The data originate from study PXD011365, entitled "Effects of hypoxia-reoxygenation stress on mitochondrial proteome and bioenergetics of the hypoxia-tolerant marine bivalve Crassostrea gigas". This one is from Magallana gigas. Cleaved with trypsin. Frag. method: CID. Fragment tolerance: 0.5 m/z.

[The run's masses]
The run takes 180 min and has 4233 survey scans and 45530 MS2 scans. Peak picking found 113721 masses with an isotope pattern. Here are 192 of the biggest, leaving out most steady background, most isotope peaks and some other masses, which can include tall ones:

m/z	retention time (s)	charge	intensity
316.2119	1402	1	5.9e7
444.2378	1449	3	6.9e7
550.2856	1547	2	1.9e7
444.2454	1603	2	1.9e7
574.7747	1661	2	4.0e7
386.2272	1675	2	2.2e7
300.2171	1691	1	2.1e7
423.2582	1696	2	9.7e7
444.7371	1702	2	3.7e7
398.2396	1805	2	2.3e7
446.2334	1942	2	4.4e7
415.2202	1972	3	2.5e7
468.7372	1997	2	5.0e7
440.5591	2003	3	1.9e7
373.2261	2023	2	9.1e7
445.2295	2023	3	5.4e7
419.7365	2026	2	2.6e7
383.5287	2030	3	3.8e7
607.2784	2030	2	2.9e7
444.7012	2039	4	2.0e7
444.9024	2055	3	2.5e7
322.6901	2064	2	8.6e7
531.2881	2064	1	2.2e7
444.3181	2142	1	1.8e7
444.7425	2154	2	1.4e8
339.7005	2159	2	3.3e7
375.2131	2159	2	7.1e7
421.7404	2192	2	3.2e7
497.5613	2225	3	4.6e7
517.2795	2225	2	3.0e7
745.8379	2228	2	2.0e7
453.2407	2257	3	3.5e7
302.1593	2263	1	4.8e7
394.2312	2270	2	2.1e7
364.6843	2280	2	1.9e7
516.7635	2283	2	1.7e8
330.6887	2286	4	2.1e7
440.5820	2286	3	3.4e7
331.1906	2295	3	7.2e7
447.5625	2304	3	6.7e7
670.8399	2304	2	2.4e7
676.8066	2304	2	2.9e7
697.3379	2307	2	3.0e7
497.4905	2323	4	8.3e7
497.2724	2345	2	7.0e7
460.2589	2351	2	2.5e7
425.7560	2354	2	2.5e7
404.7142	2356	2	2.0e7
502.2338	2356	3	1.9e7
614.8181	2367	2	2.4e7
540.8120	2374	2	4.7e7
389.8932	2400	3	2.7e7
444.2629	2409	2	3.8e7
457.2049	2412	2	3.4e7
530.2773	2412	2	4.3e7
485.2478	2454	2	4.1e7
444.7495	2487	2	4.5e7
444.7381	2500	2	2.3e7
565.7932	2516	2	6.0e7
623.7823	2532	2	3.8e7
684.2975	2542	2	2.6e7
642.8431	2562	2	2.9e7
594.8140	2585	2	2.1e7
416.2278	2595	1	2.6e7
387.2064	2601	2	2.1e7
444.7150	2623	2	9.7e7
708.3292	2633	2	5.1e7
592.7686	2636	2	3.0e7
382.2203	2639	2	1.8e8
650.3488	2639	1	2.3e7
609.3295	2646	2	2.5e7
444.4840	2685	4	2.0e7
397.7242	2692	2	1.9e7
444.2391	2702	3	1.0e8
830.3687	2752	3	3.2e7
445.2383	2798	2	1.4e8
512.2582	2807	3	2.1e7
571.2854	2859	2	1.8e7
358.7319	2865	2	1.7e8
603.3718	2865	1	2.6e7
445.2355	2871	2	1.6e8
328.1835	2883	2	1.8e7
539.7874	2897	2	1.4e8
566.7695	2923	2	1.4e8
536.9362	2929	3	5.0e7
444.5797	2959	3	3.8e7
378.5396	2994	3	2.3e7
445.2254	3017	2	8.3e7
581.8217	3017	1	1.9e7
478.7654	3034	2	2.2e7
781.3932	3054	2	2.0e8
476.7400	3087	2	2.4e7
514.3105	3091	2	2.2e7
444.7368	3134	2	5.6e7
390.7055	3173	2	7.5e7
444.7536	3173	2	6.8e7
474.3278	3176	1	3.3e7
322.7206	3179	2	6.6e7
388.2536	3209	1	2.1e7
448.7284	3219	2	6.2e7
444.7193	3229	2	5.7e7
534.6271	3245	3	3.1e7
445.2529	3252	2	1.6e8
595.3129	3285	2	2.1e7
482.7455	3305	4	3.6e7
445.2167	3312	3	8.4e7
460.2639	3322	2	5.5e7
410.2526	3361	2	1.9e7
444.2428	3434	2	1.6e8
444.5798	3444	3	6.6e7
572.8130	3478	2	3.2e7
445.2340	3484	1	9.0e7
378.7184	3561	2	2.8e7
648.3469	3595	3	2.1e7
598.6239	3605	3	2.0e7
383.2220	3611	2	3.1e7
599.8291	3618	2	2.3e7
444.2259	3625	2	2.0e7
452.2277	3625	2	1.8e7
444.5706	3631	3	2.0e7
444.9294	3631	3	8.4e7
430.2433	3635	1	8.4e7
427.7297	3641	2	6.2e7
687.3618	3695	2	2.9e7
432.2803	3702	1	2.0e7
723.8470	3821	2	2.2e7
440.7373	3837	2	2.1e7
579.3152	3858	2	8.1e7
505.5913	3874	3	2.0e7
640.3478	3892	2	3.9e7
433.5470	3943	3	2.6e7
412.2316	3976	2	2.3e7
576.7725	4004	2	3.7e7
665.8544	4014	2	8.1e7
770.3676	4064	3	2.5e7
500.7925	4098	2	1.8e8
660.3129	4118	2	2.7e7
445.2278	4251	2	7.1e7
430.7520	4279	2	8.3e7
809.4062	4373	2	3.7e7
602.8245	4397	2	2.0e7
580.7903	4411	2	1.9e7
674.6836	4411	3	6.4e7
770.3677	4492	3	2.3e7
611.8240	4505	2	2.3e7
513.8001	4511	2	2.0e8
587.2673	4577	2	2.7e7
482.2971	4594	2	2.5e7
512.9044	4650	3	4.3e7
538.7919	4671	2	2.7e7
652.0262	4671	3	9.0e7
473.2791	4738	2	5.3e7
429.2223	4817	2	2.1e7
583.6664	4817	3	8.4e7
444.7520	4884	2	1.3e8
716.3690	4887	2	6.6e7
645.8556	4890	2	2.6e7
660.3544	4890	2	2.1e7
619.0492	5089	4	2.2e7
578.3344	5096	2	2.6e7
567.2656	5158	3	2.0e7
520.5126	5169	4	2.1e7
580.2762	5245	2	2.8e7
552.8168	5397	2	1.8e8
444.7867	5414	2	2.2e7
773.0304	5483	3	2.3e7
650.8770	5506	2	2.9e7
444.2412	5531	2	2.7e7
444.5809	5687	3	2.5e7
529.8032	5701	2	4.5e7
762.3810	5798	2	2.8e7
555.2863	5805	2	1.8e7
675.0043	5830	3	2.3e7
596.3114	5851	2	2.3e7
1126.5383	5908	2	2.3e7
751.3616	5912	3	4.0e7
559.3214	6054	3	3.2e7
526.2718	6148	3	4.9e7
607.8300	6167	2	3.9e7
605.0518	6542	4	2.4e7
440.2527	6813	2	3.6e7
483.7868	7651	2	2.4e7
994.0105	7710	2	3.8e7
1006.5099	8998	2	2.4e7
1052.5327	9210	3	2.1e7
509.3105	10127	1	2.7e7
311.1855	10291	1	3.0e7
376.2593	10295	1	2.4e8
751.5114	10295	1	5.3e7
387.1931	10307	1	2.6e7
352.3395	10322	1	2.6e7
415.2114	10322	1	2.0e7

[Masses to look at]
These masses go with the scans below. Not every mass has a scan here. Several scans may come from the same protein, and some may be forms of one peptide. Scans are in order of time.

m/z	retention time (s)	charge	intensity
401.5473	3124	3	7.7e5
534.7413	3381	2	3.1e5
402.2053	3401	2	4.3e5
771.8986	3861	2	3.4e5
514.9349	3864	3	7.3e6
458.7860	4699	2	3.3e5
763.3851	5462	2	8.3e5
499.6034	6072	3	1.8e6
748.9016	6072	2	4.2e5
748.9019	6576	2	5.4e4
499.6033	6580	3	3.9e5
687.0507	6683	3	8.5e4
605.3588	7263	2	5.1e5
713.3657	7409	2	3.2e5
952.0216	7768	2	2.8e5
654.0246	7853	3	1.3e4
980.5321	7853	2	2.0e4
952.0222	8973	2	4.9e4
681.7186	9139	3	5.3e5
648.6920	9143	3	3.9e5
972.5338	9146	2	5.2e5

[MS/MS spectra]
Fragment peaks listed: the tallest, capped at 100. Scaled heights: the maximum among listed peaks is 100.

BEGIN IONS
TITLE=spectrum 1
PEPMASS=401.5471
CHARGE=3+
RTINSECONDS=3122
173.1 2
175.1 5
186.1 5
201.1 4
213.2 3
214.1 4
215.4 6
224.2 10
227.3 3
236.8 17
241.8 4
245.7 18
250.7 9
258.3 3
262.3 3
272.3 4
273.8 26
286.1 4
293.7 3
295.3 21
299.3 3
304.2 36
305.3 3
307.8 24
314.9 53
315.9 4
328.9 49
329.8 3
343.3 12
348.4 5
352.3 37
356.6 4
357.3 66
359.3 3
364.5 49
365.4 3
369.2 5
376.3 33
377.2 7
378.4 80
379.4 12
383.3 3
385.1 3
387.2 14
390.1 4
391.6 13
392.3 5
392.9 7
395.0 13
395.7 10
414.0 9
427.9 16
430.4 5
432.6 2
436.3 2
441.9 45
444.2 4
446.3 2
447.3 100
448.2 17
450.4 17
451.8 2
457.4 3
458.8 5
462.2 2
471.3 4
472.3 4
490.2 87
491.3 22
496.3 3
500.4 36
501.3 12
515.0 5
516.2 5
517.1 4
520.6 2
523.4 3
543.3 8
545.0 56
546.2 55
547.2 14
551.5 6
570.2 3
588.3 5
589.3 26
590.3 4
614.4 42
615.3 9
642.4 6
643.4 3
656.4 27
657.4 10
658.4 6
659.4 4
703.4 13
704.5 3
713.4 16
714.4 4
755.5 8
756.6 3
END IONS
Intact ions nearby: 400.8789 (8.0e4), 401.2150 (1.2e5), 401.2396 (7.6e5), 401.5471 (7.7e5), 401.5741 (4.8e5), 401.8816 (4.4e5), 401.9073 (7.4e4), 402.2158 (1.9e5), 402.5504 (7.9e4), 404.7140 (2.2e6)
Peak annotations: 490.2 y3, 357.3 b6²⁺, 614.4 b5, 352.3 y5²⁺, 500.4 b4, 304.2 y2, 589.3 y4, 307.8 b5²⁺, 491.3 y3+i, 295.3 y4²⁺, 245.7 y3²⁺, 450.4 b7²⁺ or y7-H2O²⁺, 713.4 b6, 387.2 b3, 703.4 y5, 501.3 b4+i, 343.3 y5-H2O²⁺, 395.7 p-H2O³⁺, 250.7 b4²⁺, 615.3 b5+i, 175.1 y1, 369.2 b3-H2O, 590.3 y4+i, 714.4 b6+i, 704.5 y5+i
Candidate: RETINVWER
P(correct): 0.99
Close rivals: none found

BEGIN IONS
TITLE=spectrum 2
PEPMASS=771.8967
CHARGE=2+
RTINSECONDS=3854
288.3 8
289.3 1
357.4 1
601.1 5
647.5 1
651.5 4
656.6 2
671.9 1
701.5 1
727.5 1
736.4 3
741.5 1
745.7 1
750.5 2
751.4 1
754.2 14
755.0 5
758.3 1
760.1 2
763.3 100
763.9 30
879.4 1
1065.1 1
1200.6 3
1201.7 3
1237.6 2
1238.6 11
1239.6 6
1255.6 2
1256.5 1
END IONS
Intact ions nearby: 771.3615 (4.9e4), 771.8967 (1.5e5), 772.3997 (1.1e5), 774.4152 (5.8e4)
Peak annotations: 763.3 p-H2O²⁺, 1238.6 b11-NH3, 288.3 y2, 1239.6 b11-NH3+i, 601.1 y10²⁺, 651.5 y11²⁺, 1200.6 y10, 1201.7 y10+i, 1255.6 b11, 750.5 y6, 1237.6 b11-H2O, 1256.5 b11+i, 751.4 y6+i
Candidate: QLTPSHEYIADLR
P(correct): 0.90
Close rivals: none found

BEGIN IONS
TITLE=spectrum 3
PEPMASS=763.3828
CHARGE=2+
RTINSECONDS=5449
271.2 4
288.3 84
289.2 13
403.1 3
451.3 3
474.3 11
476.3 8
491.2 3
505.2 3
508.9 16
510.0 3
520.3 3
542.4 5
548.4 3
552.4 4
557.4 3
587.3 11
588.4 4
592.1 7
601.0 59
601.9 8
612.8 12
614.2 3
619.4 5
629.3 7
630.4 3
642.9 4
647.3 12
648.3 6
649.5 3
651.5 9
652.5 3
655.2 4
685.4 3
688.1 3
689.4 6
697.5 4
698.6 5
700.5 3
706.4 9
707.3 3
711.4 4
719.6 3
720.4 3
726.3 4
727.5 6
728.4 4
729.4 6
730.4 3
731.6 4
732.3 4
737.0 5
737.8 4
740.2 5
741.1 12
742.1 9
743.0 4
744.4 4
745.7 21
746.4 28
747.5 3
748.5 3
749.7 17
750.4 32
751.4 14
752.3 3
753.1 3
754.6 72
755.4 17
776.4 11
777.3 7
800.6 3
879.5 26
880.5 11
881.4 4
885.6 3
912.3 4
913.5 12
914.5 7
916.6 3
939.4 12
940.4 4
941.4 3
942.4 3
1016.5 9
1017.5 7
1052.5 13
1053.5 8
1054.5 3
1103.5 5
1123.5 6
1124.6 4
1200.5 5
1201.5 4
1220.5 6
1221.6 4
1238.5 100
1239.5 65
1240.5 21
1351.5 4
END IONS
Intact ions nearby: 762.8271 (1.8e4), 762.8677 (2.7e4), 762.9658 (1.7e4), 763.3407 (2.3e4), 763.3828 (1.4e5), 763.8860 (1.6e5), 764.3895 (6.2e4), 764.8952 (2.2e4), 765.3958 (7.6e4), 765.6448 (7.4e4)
Relative to scan 2, this peptide measures about 17.03 Da lighter. Shared peaks include scan 2's y2, y6, y10, y10²⁺ and y11²⁺. Moved by the same mass: that scan's b11 to 1238.5.
Peak annotations: 1238.5 b11, 288.3 y2, 754.6 p-H2O²⁺, 1239.5 b11+i, 601.0 y10²⁺, 750.4 y6, 879.5 y7, 508.9 y8²⁺, 751.4 y6+i, 1052.5 b9, 647.3 b6, 939.4 b8, 776.4 b7, 880.5 y7+i, 587.3 y5, 474.3 y4, 1016.5 y8, 651.5 y11²⁺, 1053.5 b9+i, 777.3 b7+i, 1017.5 y8+i, 629.3 b6-H2O, 1123.5 b10, 648.3 b6+i, 1220.5 b11-H2O, 1200.5 y10, 619.4 a6, 1103.5 y9, 271.2 y2-NH3, 940.4 b8+i, 1124.6 b10+i, 1201.5 y10+i, 588.4 y5+i, 403.1 y3
Candidate: (pyro)-QLTPSHEYIADLR
P(correct): 0.99
Close rivals: none found

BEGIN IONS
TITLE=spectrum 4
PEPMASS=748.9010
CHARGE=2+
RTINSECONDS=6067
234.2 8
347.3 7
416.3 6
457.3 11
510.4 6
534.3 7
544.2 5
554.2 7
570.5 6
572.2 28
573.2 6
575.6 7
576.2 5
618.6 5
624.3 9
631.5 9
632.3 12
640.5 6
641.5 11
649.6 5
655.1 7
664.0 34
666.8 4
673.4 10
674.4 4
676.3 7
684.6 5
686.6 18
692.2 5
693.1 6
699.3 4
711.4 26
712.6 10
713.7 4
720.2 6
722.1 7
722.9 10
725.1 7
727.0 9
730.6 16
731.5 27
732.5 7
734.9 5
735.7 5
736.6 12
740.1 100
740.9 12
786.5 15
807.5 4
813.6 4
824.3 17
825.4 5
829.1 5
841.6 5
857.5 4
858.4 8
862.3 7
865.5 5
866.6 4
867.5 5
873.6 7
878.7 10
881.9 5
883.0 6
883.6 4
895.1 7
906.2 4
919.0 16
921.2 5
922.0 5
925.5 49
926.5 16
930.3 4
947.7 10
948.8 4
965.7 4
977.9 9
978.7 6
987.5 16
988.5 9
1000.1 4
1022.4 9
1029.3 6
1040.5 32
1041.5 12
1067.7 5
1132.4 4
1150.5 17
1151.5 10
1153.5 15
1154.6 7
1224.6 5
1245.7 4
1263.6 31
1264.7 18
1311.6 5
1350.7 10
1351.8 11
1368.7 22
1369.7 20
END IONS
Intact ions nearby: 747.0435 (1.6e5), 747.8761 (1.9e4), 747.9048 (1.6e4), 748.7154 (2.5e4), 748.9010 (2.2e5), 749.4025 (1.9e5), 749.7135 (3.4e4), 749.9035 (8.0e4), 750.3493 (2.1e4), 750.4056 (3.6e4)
Peak annotations: 740.1 p-H2O²⁺, 925.5 y8, 1040.5 y9, 1263.6 b12, 572.2 b6, 711.4 y6, 1368.7 y13, 1369.7 y13+i, 1264.7 b12+i, 1150.5 b11, 824.3 y7, 926.5 y8+i, 987.5 b10, 1153.5 y10, 786.5 b8, 1041.5 y9+i, 632.3 b12²⁺, 457.3 b5, 712.6 y6+i, 1151.5 b11+i, 1350.7 b13, 673.4 b7, 624.3 y5, 988.5 b10+i, 1022.4 y9-H2O, 234.2 y2, 554.2 b6-H2O, 347.3 y3, 1154.6 y10+i, 573.2 b6+i, 1224.6 y11, 825.4 y7+i, 1311.6 y12, 544.2 a6, 1132.4 b11-H2O, 1245.7 b12-H2O, 674.4 b7+i
Candidate: KGSALDTLSNYLSK
P(correct): 0.99
Close rivals: none found

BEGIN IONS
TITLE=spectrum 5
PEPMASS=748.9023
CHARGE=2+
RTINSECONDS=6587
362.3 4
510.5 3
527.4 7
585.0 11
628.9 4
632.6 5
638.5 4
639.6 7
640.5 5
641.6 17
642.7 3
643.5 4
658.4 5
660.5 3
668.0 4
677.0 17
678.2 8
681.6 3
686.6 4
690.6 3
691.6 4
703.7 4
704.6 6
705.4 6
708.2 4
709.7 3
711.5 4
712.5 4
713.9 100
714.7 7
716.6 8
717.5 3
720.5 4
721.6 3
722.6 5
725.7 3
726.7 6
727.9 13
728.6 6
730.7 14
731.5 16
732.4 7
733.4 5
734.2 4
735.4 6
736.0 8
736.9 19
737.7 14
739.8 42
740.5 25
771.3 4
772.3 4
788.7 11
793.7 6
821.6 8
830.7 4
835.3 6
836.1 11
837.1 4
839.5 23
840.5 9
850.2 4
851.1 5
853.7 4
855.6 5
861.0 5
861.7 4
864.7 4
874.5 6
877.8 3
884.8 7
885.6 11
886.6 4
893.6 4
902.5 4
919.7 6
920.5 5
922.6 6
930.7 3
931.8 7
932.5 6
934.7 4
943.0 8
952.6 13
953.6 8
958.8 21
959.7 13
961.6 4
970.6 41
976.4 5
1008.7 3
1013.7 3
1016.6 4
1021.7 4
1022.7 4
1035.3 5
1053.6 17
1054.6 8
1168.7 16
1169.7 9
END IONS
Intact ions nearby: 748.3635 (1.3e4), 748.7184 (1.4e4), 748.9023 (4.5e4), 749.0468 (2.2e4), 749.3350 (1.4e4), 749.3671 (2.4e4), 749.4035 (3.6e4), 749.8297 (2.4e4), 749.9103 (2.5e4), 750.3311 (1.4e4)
Peak annotations: 739.8 p-H2O²⁺, 839.5 y7, 677.0 y12²⁺, 641.6 y11²⁺, 1053.6 y9, 1168.7 y10, 952.6 y8, 585.0 y10²⁺, 1169.7 y10+i, 840.5 y7+i, 821.6 y7-H2O, 953.6 y8+i, 1054.6 y9+i, 658.4 b7, 638.5 y5, 362.3 y3
Candidate: GSALDTLSNYLSKK
P(correct): 0.99
Close rivals: none found

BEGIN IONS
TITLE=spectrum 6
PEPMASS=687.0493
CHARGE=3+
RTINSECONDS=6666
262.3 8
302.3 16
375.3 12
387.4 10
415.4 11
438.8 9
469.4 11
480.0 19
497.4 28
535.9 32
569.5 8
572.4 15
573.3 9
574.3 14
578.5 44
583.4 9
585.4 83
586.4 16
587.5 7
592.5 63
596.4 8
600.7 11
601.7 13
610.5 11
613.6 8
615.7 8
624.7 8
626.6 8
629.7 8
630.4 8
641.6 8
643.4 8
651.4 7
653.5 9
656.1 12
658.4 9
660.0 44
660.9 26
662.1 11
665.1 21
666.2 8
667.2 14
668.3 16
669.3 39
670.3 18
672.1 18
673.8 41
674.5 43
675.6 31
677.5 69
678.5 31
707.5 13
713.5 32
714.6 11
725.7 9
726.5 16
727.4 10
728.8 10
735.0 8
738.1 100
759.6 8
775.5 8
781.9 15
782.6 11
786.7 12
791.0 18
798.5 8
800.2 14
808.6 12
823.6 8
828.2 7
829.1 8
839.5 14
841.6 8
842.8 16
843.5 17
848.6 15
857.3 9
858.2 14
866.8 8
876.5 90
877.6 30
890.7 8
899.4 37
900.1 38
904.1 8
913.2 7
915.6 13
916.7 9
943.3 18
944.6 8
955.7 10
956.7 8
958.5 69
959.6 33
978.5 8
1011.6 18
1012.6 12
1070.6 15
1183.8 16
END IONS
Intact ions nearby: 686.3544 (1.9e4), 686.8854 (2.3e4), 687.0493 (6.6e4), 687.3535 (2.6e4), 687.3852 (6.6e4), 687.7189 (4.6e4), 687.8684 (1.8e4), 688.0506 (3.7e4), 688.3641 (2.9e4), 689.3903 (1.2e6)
Peak annotations: 738.1 b13²⁺, 876.5 y7, 585.4 y5, 592.5 b11²⁺, 673.8 b12²⁺, 899.4 b16²⁺, 713.5 y6, 535.9 b10²⁺, 877.6 y7+i, 497.4 b5, 943.3 b17²⁺ or y17-H2O²⁺, 586.4 y5+i, 1183.8 b11, 1070.6 b10, 781.9 y13²⁺, 707.5 b7, 808.6 b8, 786.7 b14²⁺, 375.3 y3, 469.4 b9-H2O²⁺ or a5, 714.6 y6+i, 955.7 b9, 262.3 y2, 956.7 b9+i, 626.6 y10²⁺
Candidate: RGVLAPLTM(ox)DIYQPILSR
P(correct): 0.99
Close rivals: none found

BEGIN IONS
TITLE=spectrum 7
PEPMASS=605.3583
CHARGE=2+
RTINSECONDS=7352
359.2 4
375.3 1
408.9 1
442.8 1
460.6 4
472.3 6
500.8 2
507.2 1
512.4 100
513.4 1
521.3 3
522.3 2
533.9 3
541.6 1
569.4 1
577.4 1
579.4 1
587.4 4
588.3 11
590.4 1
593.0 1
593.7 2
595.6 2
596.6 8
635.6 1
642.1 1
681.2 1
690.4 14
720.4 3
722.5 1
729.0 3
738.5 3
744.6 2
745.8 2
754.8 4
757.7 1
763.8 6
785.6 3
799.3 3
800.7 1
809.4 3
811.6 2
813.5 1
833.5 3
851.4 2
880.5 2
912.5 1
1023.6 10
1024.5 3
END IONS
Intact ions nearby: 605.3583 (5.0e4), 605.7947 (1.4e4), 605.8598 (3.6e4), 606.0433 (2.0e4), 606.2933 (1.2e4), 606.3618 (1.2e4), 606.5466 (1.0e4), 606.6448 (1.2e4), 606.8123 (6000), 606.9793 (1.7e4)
Peak annotations: 512.4 b5 or y9²⁺, 1023.6 y9, 472.3 y4, 359.2 y3, 720.4 b7-H2O, 1024.5 y9+i, 833.5 b8-H2O, 738.5 b7
Candidate: SVPIDLLLPDK
P(correct): 0.95
Close rivals: none found

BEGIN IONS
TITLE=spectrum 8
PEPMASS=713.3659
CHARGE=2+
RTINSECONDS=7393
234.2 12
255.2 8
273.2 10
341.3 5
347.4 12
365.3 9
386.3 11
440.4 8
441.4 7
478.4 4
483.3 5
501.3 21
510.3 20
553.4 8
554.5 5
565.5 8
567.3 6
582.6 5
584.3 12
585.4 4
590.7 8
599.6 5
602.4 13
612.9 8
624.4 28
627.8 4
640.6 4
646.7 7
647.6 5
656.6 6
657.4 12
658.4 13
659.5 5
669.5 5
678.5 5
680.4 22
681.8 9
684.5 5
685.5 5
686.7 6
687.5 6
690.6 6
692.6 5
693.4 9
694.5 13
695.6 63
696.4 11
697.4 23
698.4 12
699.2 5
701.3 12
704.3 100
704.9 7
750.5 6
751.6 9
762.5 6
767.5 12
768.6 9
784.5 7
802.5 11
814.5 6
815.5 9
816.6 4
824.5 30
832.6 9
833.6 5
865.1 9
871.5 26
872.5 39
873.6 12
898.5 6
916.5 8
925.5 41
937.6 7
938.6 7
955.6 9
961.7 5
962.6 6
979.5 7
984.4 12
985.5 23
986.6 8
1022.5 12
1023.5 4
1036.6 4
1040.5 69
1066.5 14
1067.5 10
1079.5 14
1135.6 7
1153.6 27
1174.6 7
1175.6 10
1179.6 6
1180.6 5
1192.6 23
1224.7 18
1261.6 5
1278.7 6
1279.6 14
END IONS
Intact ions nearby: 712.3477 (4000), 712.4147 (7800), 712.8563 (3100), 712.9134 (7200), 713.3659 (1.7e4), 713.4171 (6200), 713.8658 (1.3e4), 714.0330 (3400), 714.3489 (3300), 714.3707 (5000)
Compared with scan 4, the neutral mass is about 71.07 Da lighter. Recurring here: that scan's y2, y3, y5, y7, y8, y9, y10 and y11. Shifted by that mass: scan 4's b5 to 386.3 (b4 here), b6 to 501.3 (b5 here), b7 to 602.4 (b6 here), b10 to 916.5 (b9 here), b11 to 1079.5 (b10 here).
Peak annotations: 704.3 p-H2O²⁺, 1040.5 y9, 925.5 y8, 824.5 y7, 624.4 y5, 1153.6 y10, 697.4 b7-H2O, 1192.6 b11, 501.3 b5, 510.3 y4, 1224.7 y11, 1079.5 b10, 1279.6 b12, 602.4 b6, 347.4 y3, 698.4 b7-H2O+i, 234.2 y2, 1022.5 y9-H2O, 584.3 b6-H2O, 386.3 b4, 802.5 b8, 1175.6 b11-NH3, 273.2 b3, 693.4 y6-H2O, 255.2 b3-H2O, 612.9 y11²⁺, 916.5 b9, 1174.6 b11-H2O, 784.5 b8-H2O, 1135.6 y10-H2O, 898.5 b9-H2O, 483.3 b5-H2O, 1261.6 b12-H2O, 585.4 b6-H2O+i
Candidate: (cam)-GSALDTLSNYLSK
P(correct): 0.70
Close rivals: none found

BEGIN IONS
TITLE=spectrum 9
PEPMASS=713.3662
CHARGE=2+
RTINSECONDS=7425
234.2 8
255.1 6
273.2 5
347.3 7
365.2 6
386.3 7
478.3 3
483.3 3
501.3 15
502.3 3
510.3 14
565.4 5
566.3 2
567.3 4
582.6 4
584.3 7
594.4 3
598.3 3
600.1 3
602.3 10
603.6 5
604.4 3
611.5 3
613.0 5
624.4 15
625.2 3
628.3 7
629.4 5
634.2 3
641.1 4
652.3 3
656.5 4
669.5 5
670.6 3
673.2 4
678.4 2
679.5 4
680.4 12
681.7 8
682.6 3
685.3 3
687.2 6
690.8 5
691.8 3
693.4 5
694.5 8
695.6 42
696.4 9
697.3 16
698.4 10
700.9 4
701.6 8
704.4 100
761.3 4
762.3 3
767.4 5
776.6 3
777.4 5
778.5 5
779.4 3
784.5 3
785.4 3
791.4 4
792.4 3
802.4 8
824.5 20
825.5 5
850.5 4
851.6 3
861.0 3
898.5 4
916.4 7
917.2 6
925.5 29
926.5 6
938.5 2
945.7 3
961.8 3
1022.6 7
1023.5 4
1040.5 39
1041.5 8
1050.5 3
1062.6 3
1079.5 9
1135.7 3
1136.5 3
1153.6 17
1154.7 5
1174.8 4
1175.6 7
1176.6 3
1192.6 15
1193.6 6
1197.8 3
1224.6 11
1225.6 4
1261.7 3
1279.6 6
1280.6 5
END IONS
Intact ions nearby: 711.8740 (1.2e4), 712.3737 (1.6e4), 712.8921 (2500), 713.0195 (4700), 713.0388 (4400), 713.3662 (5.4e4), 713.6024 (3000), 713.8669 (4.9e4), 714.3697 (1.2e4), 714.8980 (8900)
Against scan 4, this peptide measures about 71.07 Da lighter. Recurring here: that scan's y2, y3, y5, y7, y8, y9, y10 and y11. Moved by the same mass: scan 4's b5 to 386.3 (b4 here), b6 to 501.3 (b5 here), b7 to 602.3 (b6 here), b10 to 916.4 (b9 here), b11 to 1079.5 (b10 here).
Peak annotations: 704.4 p-H2O²⁺, 1040.5 y9, 925.5 y8, 824.5 y7, 1153.6 y10, 697.3 b7-H2O, 624.4 y5, 1192.6 b11, 501.3 b5, 510.3 y4, 1224.6 y11, 602.3 b6, 1079.5 b10, 1041.5 y9+i, 234.2 y2, 802.4 b8, 584.3 b6-H2O, 386.3 b4, 916.4 b9, 347.3 y3, 1022.6 y9-H2O, 1175.6 b11-NH3, 1279.6 b12, 926.5 y8+i, 255.1 b3-H2O, 1193.6 b11+i, 1154.7 y10+i, 273.2 b3, 693.4 y6-H2O, 825.5 y7+i, 1280.6 b12+i, 1225.6 y11+i, 898.5 b9-H2O, 1135.7 y10-H2O, 1062.6 b10-NH3, 784.5 b8-H2O, 1176.6 b11-NH3+i, 1261.7 b12-H2O, 502.3 b5+i
Candidate: (cam)-GSALDTLSNYLSK
P(correct): 0.70
Close rivals: none found

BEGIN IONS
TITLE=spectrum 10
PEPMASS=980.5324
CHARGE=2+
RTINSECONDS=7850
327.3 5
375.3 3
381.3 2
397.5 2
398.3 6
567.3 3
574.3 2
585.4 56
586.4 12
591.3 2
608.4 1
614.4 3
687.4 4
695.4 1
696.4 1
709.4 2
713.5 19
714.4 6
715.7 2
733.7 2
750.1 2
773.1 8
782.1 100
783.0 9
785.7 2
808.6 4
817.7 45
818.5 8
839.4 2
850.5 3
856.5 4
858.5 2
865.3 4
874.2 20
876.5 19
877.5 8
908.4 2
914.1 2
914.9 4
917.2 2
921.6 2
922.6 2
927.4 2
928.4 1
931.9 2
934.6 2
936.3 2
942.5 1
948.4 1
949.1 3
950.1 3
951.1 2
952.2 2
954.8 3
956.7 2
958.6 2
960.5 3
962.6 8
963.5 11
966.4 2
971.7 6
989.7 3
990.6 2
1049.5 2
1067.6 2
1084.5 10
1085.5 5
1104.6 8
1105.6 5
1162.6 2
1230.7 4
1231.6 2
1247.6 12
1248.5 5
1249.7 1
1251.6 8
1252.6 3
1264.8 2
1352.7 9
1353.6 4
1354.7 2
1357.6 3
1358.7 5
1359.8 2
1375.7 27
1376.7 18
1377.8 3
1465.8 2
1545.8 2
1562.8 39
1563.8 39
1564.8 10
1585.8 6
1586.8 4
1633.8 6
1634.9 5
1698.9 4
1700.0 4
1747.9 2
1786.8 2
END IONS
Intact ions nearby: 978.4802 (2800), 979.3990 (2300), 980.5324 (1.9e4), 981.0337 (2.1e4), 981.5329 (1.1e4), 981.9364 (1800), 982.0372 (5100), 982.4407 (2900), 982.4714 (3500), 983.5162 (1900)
Against scan 6, this peptide measures about 99.08 Da lighter. The peaks in common include that scan's y3, y5, y6, y7 and y13²⁺. Moved by the same mass: that scan's b5 to 398.3 (b4 here), b9 to 856.5 (b8 here), b11 to 1084.5 (b10 here).
Peak annotations: 782.1 y13²⁺, 585.4 y5, 817.7 y14²⁺, 1563.8 y13+i, 1562.8 y13, 1375.7 b12, 874.2 y15²⁺, 713.5 y6, 876.5 y7, 1376.7 b12+i, 586.4 y5+i, 1247.6 b11, 1084.5 b10, 1352.7 y11, 1251.6 y10, 1104.6 y9, 877.5 y7+i, 398.3 b4, 714.4 y6+i, 1633.8 y14, 1585.8 b14, 1634.9 y14+i, 327.3 b3, 1248.5 b11+i, 1358.7 b12-NH3, 1105.6 y9+i, 1085.5 b10+i, 856.5 b8, 1353.6 y11+i, 1586.8 b14+i, 1698.9 b15, 1700.0 b15+i, 375.3 y3, 1252.6 y10+i, 567.3 y5-H2O, 989.7 y8, 1357.6 b12-H2O, 1545.8 y13-NH3, 1465.8 y12, 591.3 b6-NH3, 1359.8 b12-NH3+i
Candidate: (cam)-GVLAPLTM(ox)DIYQPILSR
P(correct): 0.65
Close rivals: none found

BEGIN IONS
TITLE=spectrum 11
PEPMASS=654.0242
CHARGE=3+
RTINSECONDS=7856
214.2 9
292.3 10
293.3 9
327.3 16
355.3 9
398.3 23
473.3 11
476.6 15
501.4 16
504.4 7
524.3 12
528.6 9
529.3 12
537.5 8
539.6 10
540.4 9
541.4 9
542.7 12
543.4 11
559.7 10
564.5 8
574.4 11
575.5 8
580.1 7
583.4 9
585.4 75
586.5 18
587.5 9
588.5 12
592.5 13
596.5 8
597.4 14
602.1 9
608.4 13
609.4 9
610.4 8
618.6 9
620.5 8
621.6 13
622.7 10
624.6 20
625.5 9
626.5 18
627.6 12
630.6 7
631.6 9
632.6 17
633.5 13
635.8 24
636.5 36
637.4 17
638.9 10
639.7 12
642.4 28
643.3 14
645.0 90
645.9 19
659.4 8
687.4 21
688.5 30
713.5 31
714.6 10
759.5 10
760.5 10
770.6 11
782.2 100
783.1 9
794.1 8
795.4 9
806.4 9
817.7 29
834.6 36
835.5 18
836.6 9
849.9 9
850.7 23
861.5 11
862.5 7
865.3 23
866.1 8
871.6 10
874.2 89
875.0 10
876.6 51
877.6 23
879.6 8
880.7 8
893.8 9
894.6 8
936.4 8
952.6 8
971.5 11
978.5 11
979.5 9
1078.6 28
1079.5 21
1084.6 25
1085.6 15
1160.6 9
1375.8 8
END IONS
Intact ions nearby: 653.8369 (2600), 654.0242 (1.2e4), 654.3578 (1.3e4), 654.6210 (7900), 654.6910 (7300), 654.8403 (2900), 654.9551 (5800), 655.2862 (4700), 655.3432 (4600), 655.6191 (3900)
Against scan 6, this peptide measures about 99.08 Da lighter. The peaks in common include that scan's y5, y6, y7, y10²⁺ and y13²⁺. Moved by the same mass, divided by the ion's charge: scan 6's b5 to 398.3 (b4 here), b7 to 608.4 (b6 here), b10 to 971.5 (b9 here), b11 to 1084.6 (b10 here), b12²⁺ to 624.6 (b11²⁺ here).
Peak annotations: 782.2 y13²⁺, 874.2 y15²⁺, 585.4 y5, 876.6 y7, 713.5 y6, 688.5 b12²⁺, 817.7 y14²⁺, 1084.6 b10, 398.3 b4, 877.6 y7+i, 624.6 b11²⁺, 586.5 y5+i, 626.5 y10²⁺, 327.3 b3, 1085.6 b10+i, 608.4 b6, 971.5 b9, 714.6 y6+i, 214.2 b2, 893.8 b16²⁺, 1375.8 b12
Candidate: (cam)-GVLAPLTM(ox)DIYQPILSR
P(correct): 0.70
Close rivals: none found

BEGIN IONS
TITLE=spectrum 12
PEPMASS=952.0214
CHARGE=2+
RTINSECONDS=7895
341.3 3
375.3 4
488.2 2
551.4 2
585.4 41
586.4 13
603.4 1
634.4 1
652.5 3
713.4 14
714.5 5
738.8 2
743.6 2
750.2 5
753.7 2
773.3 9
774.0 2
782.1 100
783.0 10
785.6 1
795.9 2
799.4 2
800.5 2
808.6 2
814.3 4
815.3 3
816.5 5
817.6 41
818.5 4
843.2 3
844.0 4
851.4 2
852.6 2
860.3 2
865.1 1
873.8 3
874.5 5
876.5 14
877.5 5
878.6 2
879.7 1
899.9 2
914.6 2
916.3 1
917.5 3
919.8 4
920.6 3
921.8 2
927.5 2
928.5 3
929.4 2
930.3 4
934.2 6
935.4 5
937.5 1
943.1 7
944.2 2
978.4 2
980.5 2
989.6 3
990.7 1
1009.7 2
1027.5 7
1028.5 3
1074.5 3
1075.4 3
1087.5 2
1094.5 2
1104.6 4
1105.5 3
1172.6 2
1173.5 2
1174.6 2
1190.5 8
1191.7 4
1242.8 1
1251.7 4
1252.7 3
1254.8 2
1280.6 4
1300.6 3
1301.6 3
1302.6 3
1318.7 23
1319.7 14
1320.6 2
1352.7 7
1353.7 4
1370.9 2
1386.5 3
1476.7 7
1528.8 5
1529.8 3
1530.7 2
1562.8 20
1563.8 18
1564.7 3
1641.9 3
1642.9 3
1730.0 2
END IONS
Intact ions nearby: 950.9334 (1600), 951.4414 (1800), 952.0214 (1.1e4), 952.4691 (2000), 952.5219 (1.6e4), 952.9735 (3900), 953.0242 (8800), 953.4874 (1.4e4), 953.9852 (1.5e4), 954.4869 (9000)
Against scan 6, this peptide measures about 156.10 Da lighter. Recurring here: scan 6's y3, y5, y6, y7 and y13²⁺. Shifted by that mass: that scan's b5 to 341.3 (b4 here), b7 to 551.4 (b6 here), b8 to 652.5 (b7 here), b11 to 1027.5 (b10 here).
Peak annotations: 782.1 y13²⁺, 817.6 y14²⁺, 585.4 y5, 1318.7 b12, 1562.8 y13, 1563.8 y13+i, 713.4 y6, 876.5 y7, 1319.7 b12+i, 586.4 y5+i, 1190.5 b11, 1352.7 y11, 943.1 p-H2O²⁺, 1027.5 b10, 877.5 y7+i, 1528.8 b14, 714.5 y6+i, 1104.6 y9, 375.3 y3, 1251.7 y10, 1191.7 b11+i, 1353.7 y11+i, 1252.7 y10+i, 1641.9 b15, 989.6 y8, 1301.6 b12-NH3, 1529.8 b14+i, 1642.9 b15+i, 1028.5 b10+i, 1105.5 y9+i, 341.3 b4, 1300.6 b12-H2O, 652.5 b7, 551.4 b6, 1172.6 b11-H2O, 990.7 y8+i, 634.4 b7-H2O
Candidate: GVLAPLTM(ox)DIYQPILSR
P(correct): 0.99
Close rivals: none found

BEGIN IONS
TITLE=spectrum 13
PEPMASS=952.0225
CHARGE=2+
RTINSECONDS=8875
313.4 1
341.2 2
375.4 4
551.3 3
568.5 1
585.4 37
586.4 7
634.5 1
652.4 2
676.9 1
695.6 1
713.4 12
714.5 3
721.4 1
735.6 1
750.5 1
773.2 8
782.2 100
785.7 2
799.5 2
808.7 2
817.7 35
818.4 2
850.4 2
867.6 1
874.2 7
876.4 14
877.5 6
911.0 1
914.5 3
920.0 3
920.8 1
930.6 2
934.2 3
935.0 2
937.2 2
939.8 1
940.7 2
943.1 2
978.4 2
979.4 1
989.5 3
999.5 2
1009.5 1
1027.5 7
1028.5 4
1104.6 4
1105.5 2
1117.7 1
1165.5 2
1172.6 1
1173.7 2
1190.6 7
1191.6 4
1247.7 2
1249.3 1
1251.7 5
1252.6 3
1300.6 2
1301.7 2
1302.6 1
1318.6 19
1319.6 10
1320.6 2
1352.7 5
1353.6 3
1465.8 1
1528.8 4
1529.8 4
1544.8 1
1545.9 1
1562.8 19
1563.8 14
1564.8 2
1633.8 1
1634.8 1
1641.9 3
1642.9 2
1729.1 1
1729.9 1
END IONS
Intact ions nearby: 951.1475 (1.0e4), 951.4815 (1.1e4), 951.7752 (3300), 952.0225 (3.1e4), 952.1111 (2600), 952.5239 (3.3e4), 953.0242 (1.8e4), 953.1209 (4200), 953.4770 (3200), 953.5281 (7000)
The same precursor as scan 12, but 16 min later. Recurring here: that scan's y7, y8, y9, y10, y11, y13, y13²⁺ and y14²⁺.
Peak annotations: 782.2 y13²⁺, 585.4 y5, 817.7 y14²⁺, 1318.6 b12, 1562.8 y13, 876.4 y7, 1563.8 y13+i, 713.4 y6, 1319.6 b12+i, 1027.5 b10, 874.2 y15²⁺, 586.4 y5+i, 1190.6 b11, 877.5 y7+i, 1251.7 y10, 1352.7 y11, 1104.6 y9, 1528.8 b14, 1529.8 b14+i, 1028.5 b10+i, 1191.6 b11+i, 989.5 y8, 1641.9 b15, 714.5 y6+i, 1252.6 y10+i, 1353.6 y11+i, 914.5 b9, 551.3 b6, 1105.5 y9+i, 1642.9 b15+i, 1300.6 b12-H2O, 341.2 b4, 1301.7 b12-H2O+i
Candidate: GVLAPLTM(ox)DIYQPILSR
P(correct): 0.99
Close rivals: none found

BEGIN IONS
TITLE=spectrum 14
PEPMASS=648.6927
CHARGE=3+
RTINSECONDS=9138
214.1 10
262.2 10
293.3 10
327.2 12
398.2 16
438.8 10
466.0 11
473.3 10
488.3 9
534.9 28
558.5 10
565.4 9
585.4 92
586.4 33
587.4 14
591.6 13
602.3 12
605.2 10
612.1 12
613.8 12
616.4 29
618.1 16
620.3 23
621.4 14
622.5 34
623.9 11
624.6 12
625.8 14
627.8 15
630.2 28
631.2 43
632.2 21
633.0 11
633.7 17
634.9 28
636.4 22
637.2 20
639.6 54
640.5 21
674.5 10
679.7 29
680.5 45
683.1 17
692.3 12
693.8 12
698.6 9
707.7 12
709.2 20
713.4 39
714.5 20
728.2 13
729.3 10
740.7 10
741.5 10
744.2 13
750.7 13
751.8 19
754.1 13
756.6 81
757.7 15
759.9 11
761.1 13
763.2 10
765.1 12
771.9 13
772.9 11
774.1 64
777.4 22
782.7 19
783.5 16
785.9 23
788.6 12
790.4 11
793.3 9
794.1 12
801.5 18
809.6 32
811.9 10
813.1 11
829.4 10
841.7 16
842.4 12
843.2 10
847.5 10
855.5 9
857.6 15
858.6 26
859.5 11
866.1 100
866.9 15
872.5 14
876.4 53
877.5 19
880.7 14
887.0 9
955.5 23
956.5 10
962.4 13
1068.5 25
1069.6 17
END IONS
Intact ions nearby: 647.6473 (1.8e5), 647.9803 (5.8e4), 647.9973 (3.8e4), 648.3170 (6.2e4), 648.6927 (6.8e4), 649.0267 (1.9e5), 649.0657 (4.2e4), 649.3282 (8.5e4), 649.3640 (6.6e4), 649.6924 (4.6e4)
Against scan 13, the neutral mass is about 41.03 Da heavier. Recurring here: that scan's y5, y6 and y7. Shifted by that mass: that scan's b9 to 955.5, b10 to 1068.5.
Peak annotations: 866.1 y15²⁺, 585.4 y5, 774.1 y13²⁺, 876.4 y7, 680.5 b12²⁺, 713.4 y6, 586.4 y5+i, 809.6 y14²⁺, 616.4 b11²⁺, 534.9 b10²⁺, 1068.5 b10, 955.5 b9, 714.5 y6+i, 877.5 y7+i, 1069.6 b10+i, 398.2 b4, 327.2 b3, 214.1 b2, 956.5 b9+i, 262.2 y2, 488.3 y4
Candidate: (cam)-GVLAPLTMDIYQPILSR
P(correct): 0.70
Close rivals: none found

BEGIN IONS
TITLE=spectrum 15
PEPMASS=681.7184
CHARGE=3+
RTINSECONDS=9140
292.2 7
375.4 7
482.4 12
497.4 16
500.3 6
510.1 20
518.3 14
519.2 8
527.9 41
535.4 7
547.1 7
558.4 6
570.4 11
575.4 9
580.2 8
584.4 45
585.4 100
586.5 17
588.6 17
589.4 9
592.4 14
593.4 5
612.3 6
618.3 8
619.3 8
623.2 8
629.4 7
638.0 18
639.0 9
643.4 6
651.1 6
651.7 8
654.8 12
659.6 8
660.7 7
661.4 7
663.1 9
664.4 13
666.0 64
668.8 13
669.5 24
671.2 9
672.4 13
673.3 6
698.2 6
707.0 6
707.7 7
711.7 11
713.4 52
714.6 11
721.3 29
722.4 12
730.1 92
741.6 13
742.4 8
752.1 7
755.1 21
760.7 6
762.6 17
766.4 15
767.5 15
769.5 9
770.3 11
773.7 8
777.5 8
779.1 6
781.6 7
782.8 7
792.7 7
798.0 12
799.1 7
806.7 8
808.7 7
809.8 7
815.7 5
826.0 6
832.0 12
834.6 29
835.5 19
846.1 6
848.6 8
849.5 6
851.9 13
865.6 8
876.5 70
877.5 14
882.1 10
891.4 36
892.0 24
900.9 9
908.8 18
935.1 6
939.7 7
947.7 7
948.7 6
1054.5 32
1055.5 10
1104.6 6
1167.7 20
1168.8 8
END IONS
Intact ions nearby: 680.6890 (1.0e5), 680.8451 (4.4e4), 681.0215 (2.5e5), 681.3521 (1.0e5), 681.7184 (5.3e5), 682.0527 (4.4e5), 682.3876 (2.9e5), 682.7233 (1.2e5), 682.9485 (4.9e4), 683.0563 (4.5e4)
Relative to scan 6, this peptide measures about 15.99 Da lighter. The peaks in common include that scan's b5, y3, y5, y6 and y7. Shifted by that mass, divided by the ion's charge: that scan's b9 to 939.7, b10 to 1054.5, b10²⁺ to 527.9, b11 to 1167.7, b11²⁺ to 584.4.
Peak annotations: 585.4 y5, 730.1 b13²⁺, 876.5 y7, 666.0 b12²⁺, 713.4 y6, 584.4 b11²⁺, 527.9 b10²⁺, 891.4 b16²⁺, 1054.5 b10, 1167.7 b11, 586.5 y5+i, 497.4 b5, 877.5 y7+i, 668.8 y11²⁺, 714.6 y6+i, 1055.5 b10+i, 575.4 b11-H2O²⁺, 769.5 b14-H2O²⁺, 1168.8 b11+i, 618.3 y10²⁺, 375.4 y3, 939.7 b9, 1104.6 y9
Candidate: RGVLAPLTMDIYQPILSR
P(correct): 0.99
Close rivals: none found

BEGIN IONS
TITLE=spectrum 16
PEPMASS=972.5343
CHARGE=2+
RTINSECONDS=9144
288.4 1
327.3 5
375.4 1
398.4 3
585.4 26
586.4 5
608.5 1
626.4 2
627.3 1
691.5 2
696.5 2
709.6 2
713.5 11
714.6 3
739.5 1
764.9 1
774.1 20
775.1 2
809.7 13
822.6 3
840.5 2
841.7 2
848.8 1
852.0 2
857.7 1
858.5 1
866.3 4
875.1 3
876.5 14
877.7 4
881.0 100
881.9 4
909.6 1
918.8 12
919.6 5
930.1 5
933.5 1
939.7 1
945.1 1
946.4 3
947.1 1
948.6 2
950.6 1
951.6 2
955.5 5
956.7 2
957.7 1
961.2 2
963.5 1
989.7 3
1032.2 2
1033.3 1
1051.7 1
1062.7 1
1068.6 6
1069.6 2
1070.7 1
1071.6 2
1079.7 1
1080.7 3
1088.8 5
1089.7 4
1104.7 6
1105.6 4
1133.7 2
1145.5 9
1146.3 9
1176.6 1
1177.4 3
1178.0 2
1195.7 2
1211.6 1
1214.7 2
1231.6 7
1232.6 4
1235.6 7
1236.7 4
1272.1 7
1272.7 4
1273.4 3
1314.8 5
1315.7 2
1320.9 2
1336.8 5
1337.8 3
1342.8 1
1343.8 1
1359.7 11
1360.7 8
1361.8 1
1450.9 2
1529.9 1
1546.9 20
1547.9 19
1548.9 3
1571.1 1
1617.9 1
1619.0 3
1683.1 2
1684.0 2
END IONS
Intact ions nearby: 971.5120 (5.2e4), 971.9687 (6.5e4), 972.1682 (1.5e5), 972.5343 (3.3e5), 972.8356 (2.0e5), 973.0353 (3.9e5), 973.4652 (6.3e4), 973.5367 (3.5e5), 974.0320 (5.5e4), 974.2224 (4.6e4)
Relative to scan 13, the neutral mass is about 41.02 Da heavier. The peaks in common include scan 13's y5, y6, y7, y8 and y9. Moved by the same mass: scan 13's b9 to 955.5, b10 to 1068.6, b11 to 1231.6, b12 to 1359.7, b15 to 1683.1.
Peak annotations: 585.4 y5, 1546.9 y13, 774.1 y13²⁺, 1547.9 y13+i, 876.5 y7, 809.7 y14²⁺, 1359.7 b12, 713.5 y6, 1360.7 b12+i, 1231.6 b11, 1235.6 y10, 1104.7 y9, 1068.6 b10, 586.4 y5+i, 955.5 b9, 327.3 b3, 1336.8 y11, 877.7 y7+i, 1105.6 y9+i, 1236.7 y10+i, 1232.6 b11+i, 398.4 b4, 714.6 y6+i, 1337.8 y11+i, 822.6 b8-H2O, 989.7 y8, 1069.6 b10+i, 956.7 b9+i, 1683.1 b15, 1684.0 b15+i, 840.5 b8
Candidate: (cam)-GVLAPLTMDIYQPILSR
P(correct): 0.70
Close rivals: none found

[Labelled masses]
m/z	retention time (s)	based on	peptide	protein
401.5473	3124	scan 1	RETINVWER	Alpha-aminoadipic semialdehyde synthase, mitochondrial (K1Q1Q9)
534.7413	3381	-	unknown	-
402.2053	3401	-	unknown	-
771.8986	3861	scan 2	QLTPSHEYIADLR	a variant or close relative of Alpha-aminoadipic semialdehyde synthase, mitochondrial (K1Q1Q9)
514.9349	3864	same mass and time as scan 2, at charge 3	QLTPSHEYIADLR	a variant or close relative of Alpha-aminoadipic semialdehyde synthase, mitochondrial (K1Q1Q9)
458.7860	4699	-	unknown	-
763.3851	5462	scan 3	(pyro)-QLTPSHEYIADLR	a variant or close relative of Alpha-aminoadipic semialdehyde synthase, mitochondrial (K1Q1Q9)
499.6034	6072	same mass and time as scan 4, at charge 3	KGSALDTLSNYLSK	a variant or close relative of Alpha-aminoadipic semialdehyde synthase, mitochondrial (K1Q1Q9)
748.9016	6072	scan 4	KGSALDTLSNYLSK	a variant or close relative of Alpha-aminoadipic semialdehyde synthase, mitochondrial (K1Q1Q9)
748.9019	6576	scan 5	GSALDTLSNYLSKK	a variant or close relative of Alpha-aminoadipic semialdehyde synthase, mitochondrial (K1Q1Q9)
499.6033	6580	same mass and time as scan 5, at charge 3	GSALDTLSNYLSKK	a variant or close relative of Alpha-aminoadipic semialdehyde synthase, mitochondrial (K1Q1Q9)
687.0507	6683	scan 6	RGVLAPLTM(ox)DIYQPILSR	a variant or close relative of Alpha-aminoadipic semialdehyde synthase, mitochondrial (K1Q1Q9)
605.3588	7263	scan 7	SVPIDLLLPDK	Alpha-aminoadipic semialdehyde synthase, mitochondrial (K1Q1Q9)
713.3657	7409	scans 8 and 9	(cam)-GSALDTLSNYLSK (uncertain)	a variant or close relative of Alpha-aminoadipic semialdehyde synthase, mitochondrial (K1Q1Q9), if the peptide is right
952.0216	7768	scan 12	GVLAPLTM(ox)DIYQPILSR	a variant or close relative of Alpha-aminoadipic semialdehyde synthase, mitochondrial (K1Q1Q9)
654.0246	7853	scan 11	(cam)-GVLAPLTM(ox)DIYQPILSR (uncertain)	a variant or close relative of Alpha-aminoadipic semialdehyde synthase, mitochondrial (K1Q1Q9), if the peptide is right
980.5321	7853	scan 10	(cam)-GVLAPLTM(ox)DIYQPILSR (uncertain)	a variant or close relative of Alpha-aminoadipic semialdehyde synthase, mitochondrial (K1Q1Q9), if the peptide is right
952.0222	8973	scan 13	GVLAPLTM(ox)DIYQPILSR	a variant or close relative of Alpha-aminoadipic semialdehyde synthase, mitochondrial (K1Q1Q9)
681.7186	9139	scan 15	RGVLAPLTMDIYQPILSR	a variant or close relative of Alpha-aminoadipic semialdehyde synthase, mitochondrial (K1Q1Q9)
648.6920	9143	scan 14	(cam)-GVLAPLTMDIYQPILSR (uncertain)	a variant or close relative of Alpha-aminoadipic semialdehyde synthase, mitochondrial (K1Q1Q9), if the peptide is right
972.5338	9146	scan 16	(cam)-GVLAPLTMDIYQPILSR (uncertain)	a variant or close relative of Alpha-aminoadipic semialdehyde synthase, mitochondrial (K1Q1Q9), if the peptide is right

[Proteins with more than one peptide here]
- Scans 1, 2, 3, 4, 5, 6, 7, 12, 13 and 15: 7 peptides of Alpha-aminoadipic semialdehyde synthase, mitochondrial (CGI_10022642, K1Q1Q9, Magallana gigas) or of its close relatives. Scans 8, 9, 10, 11, 14 and 16 may belong here too.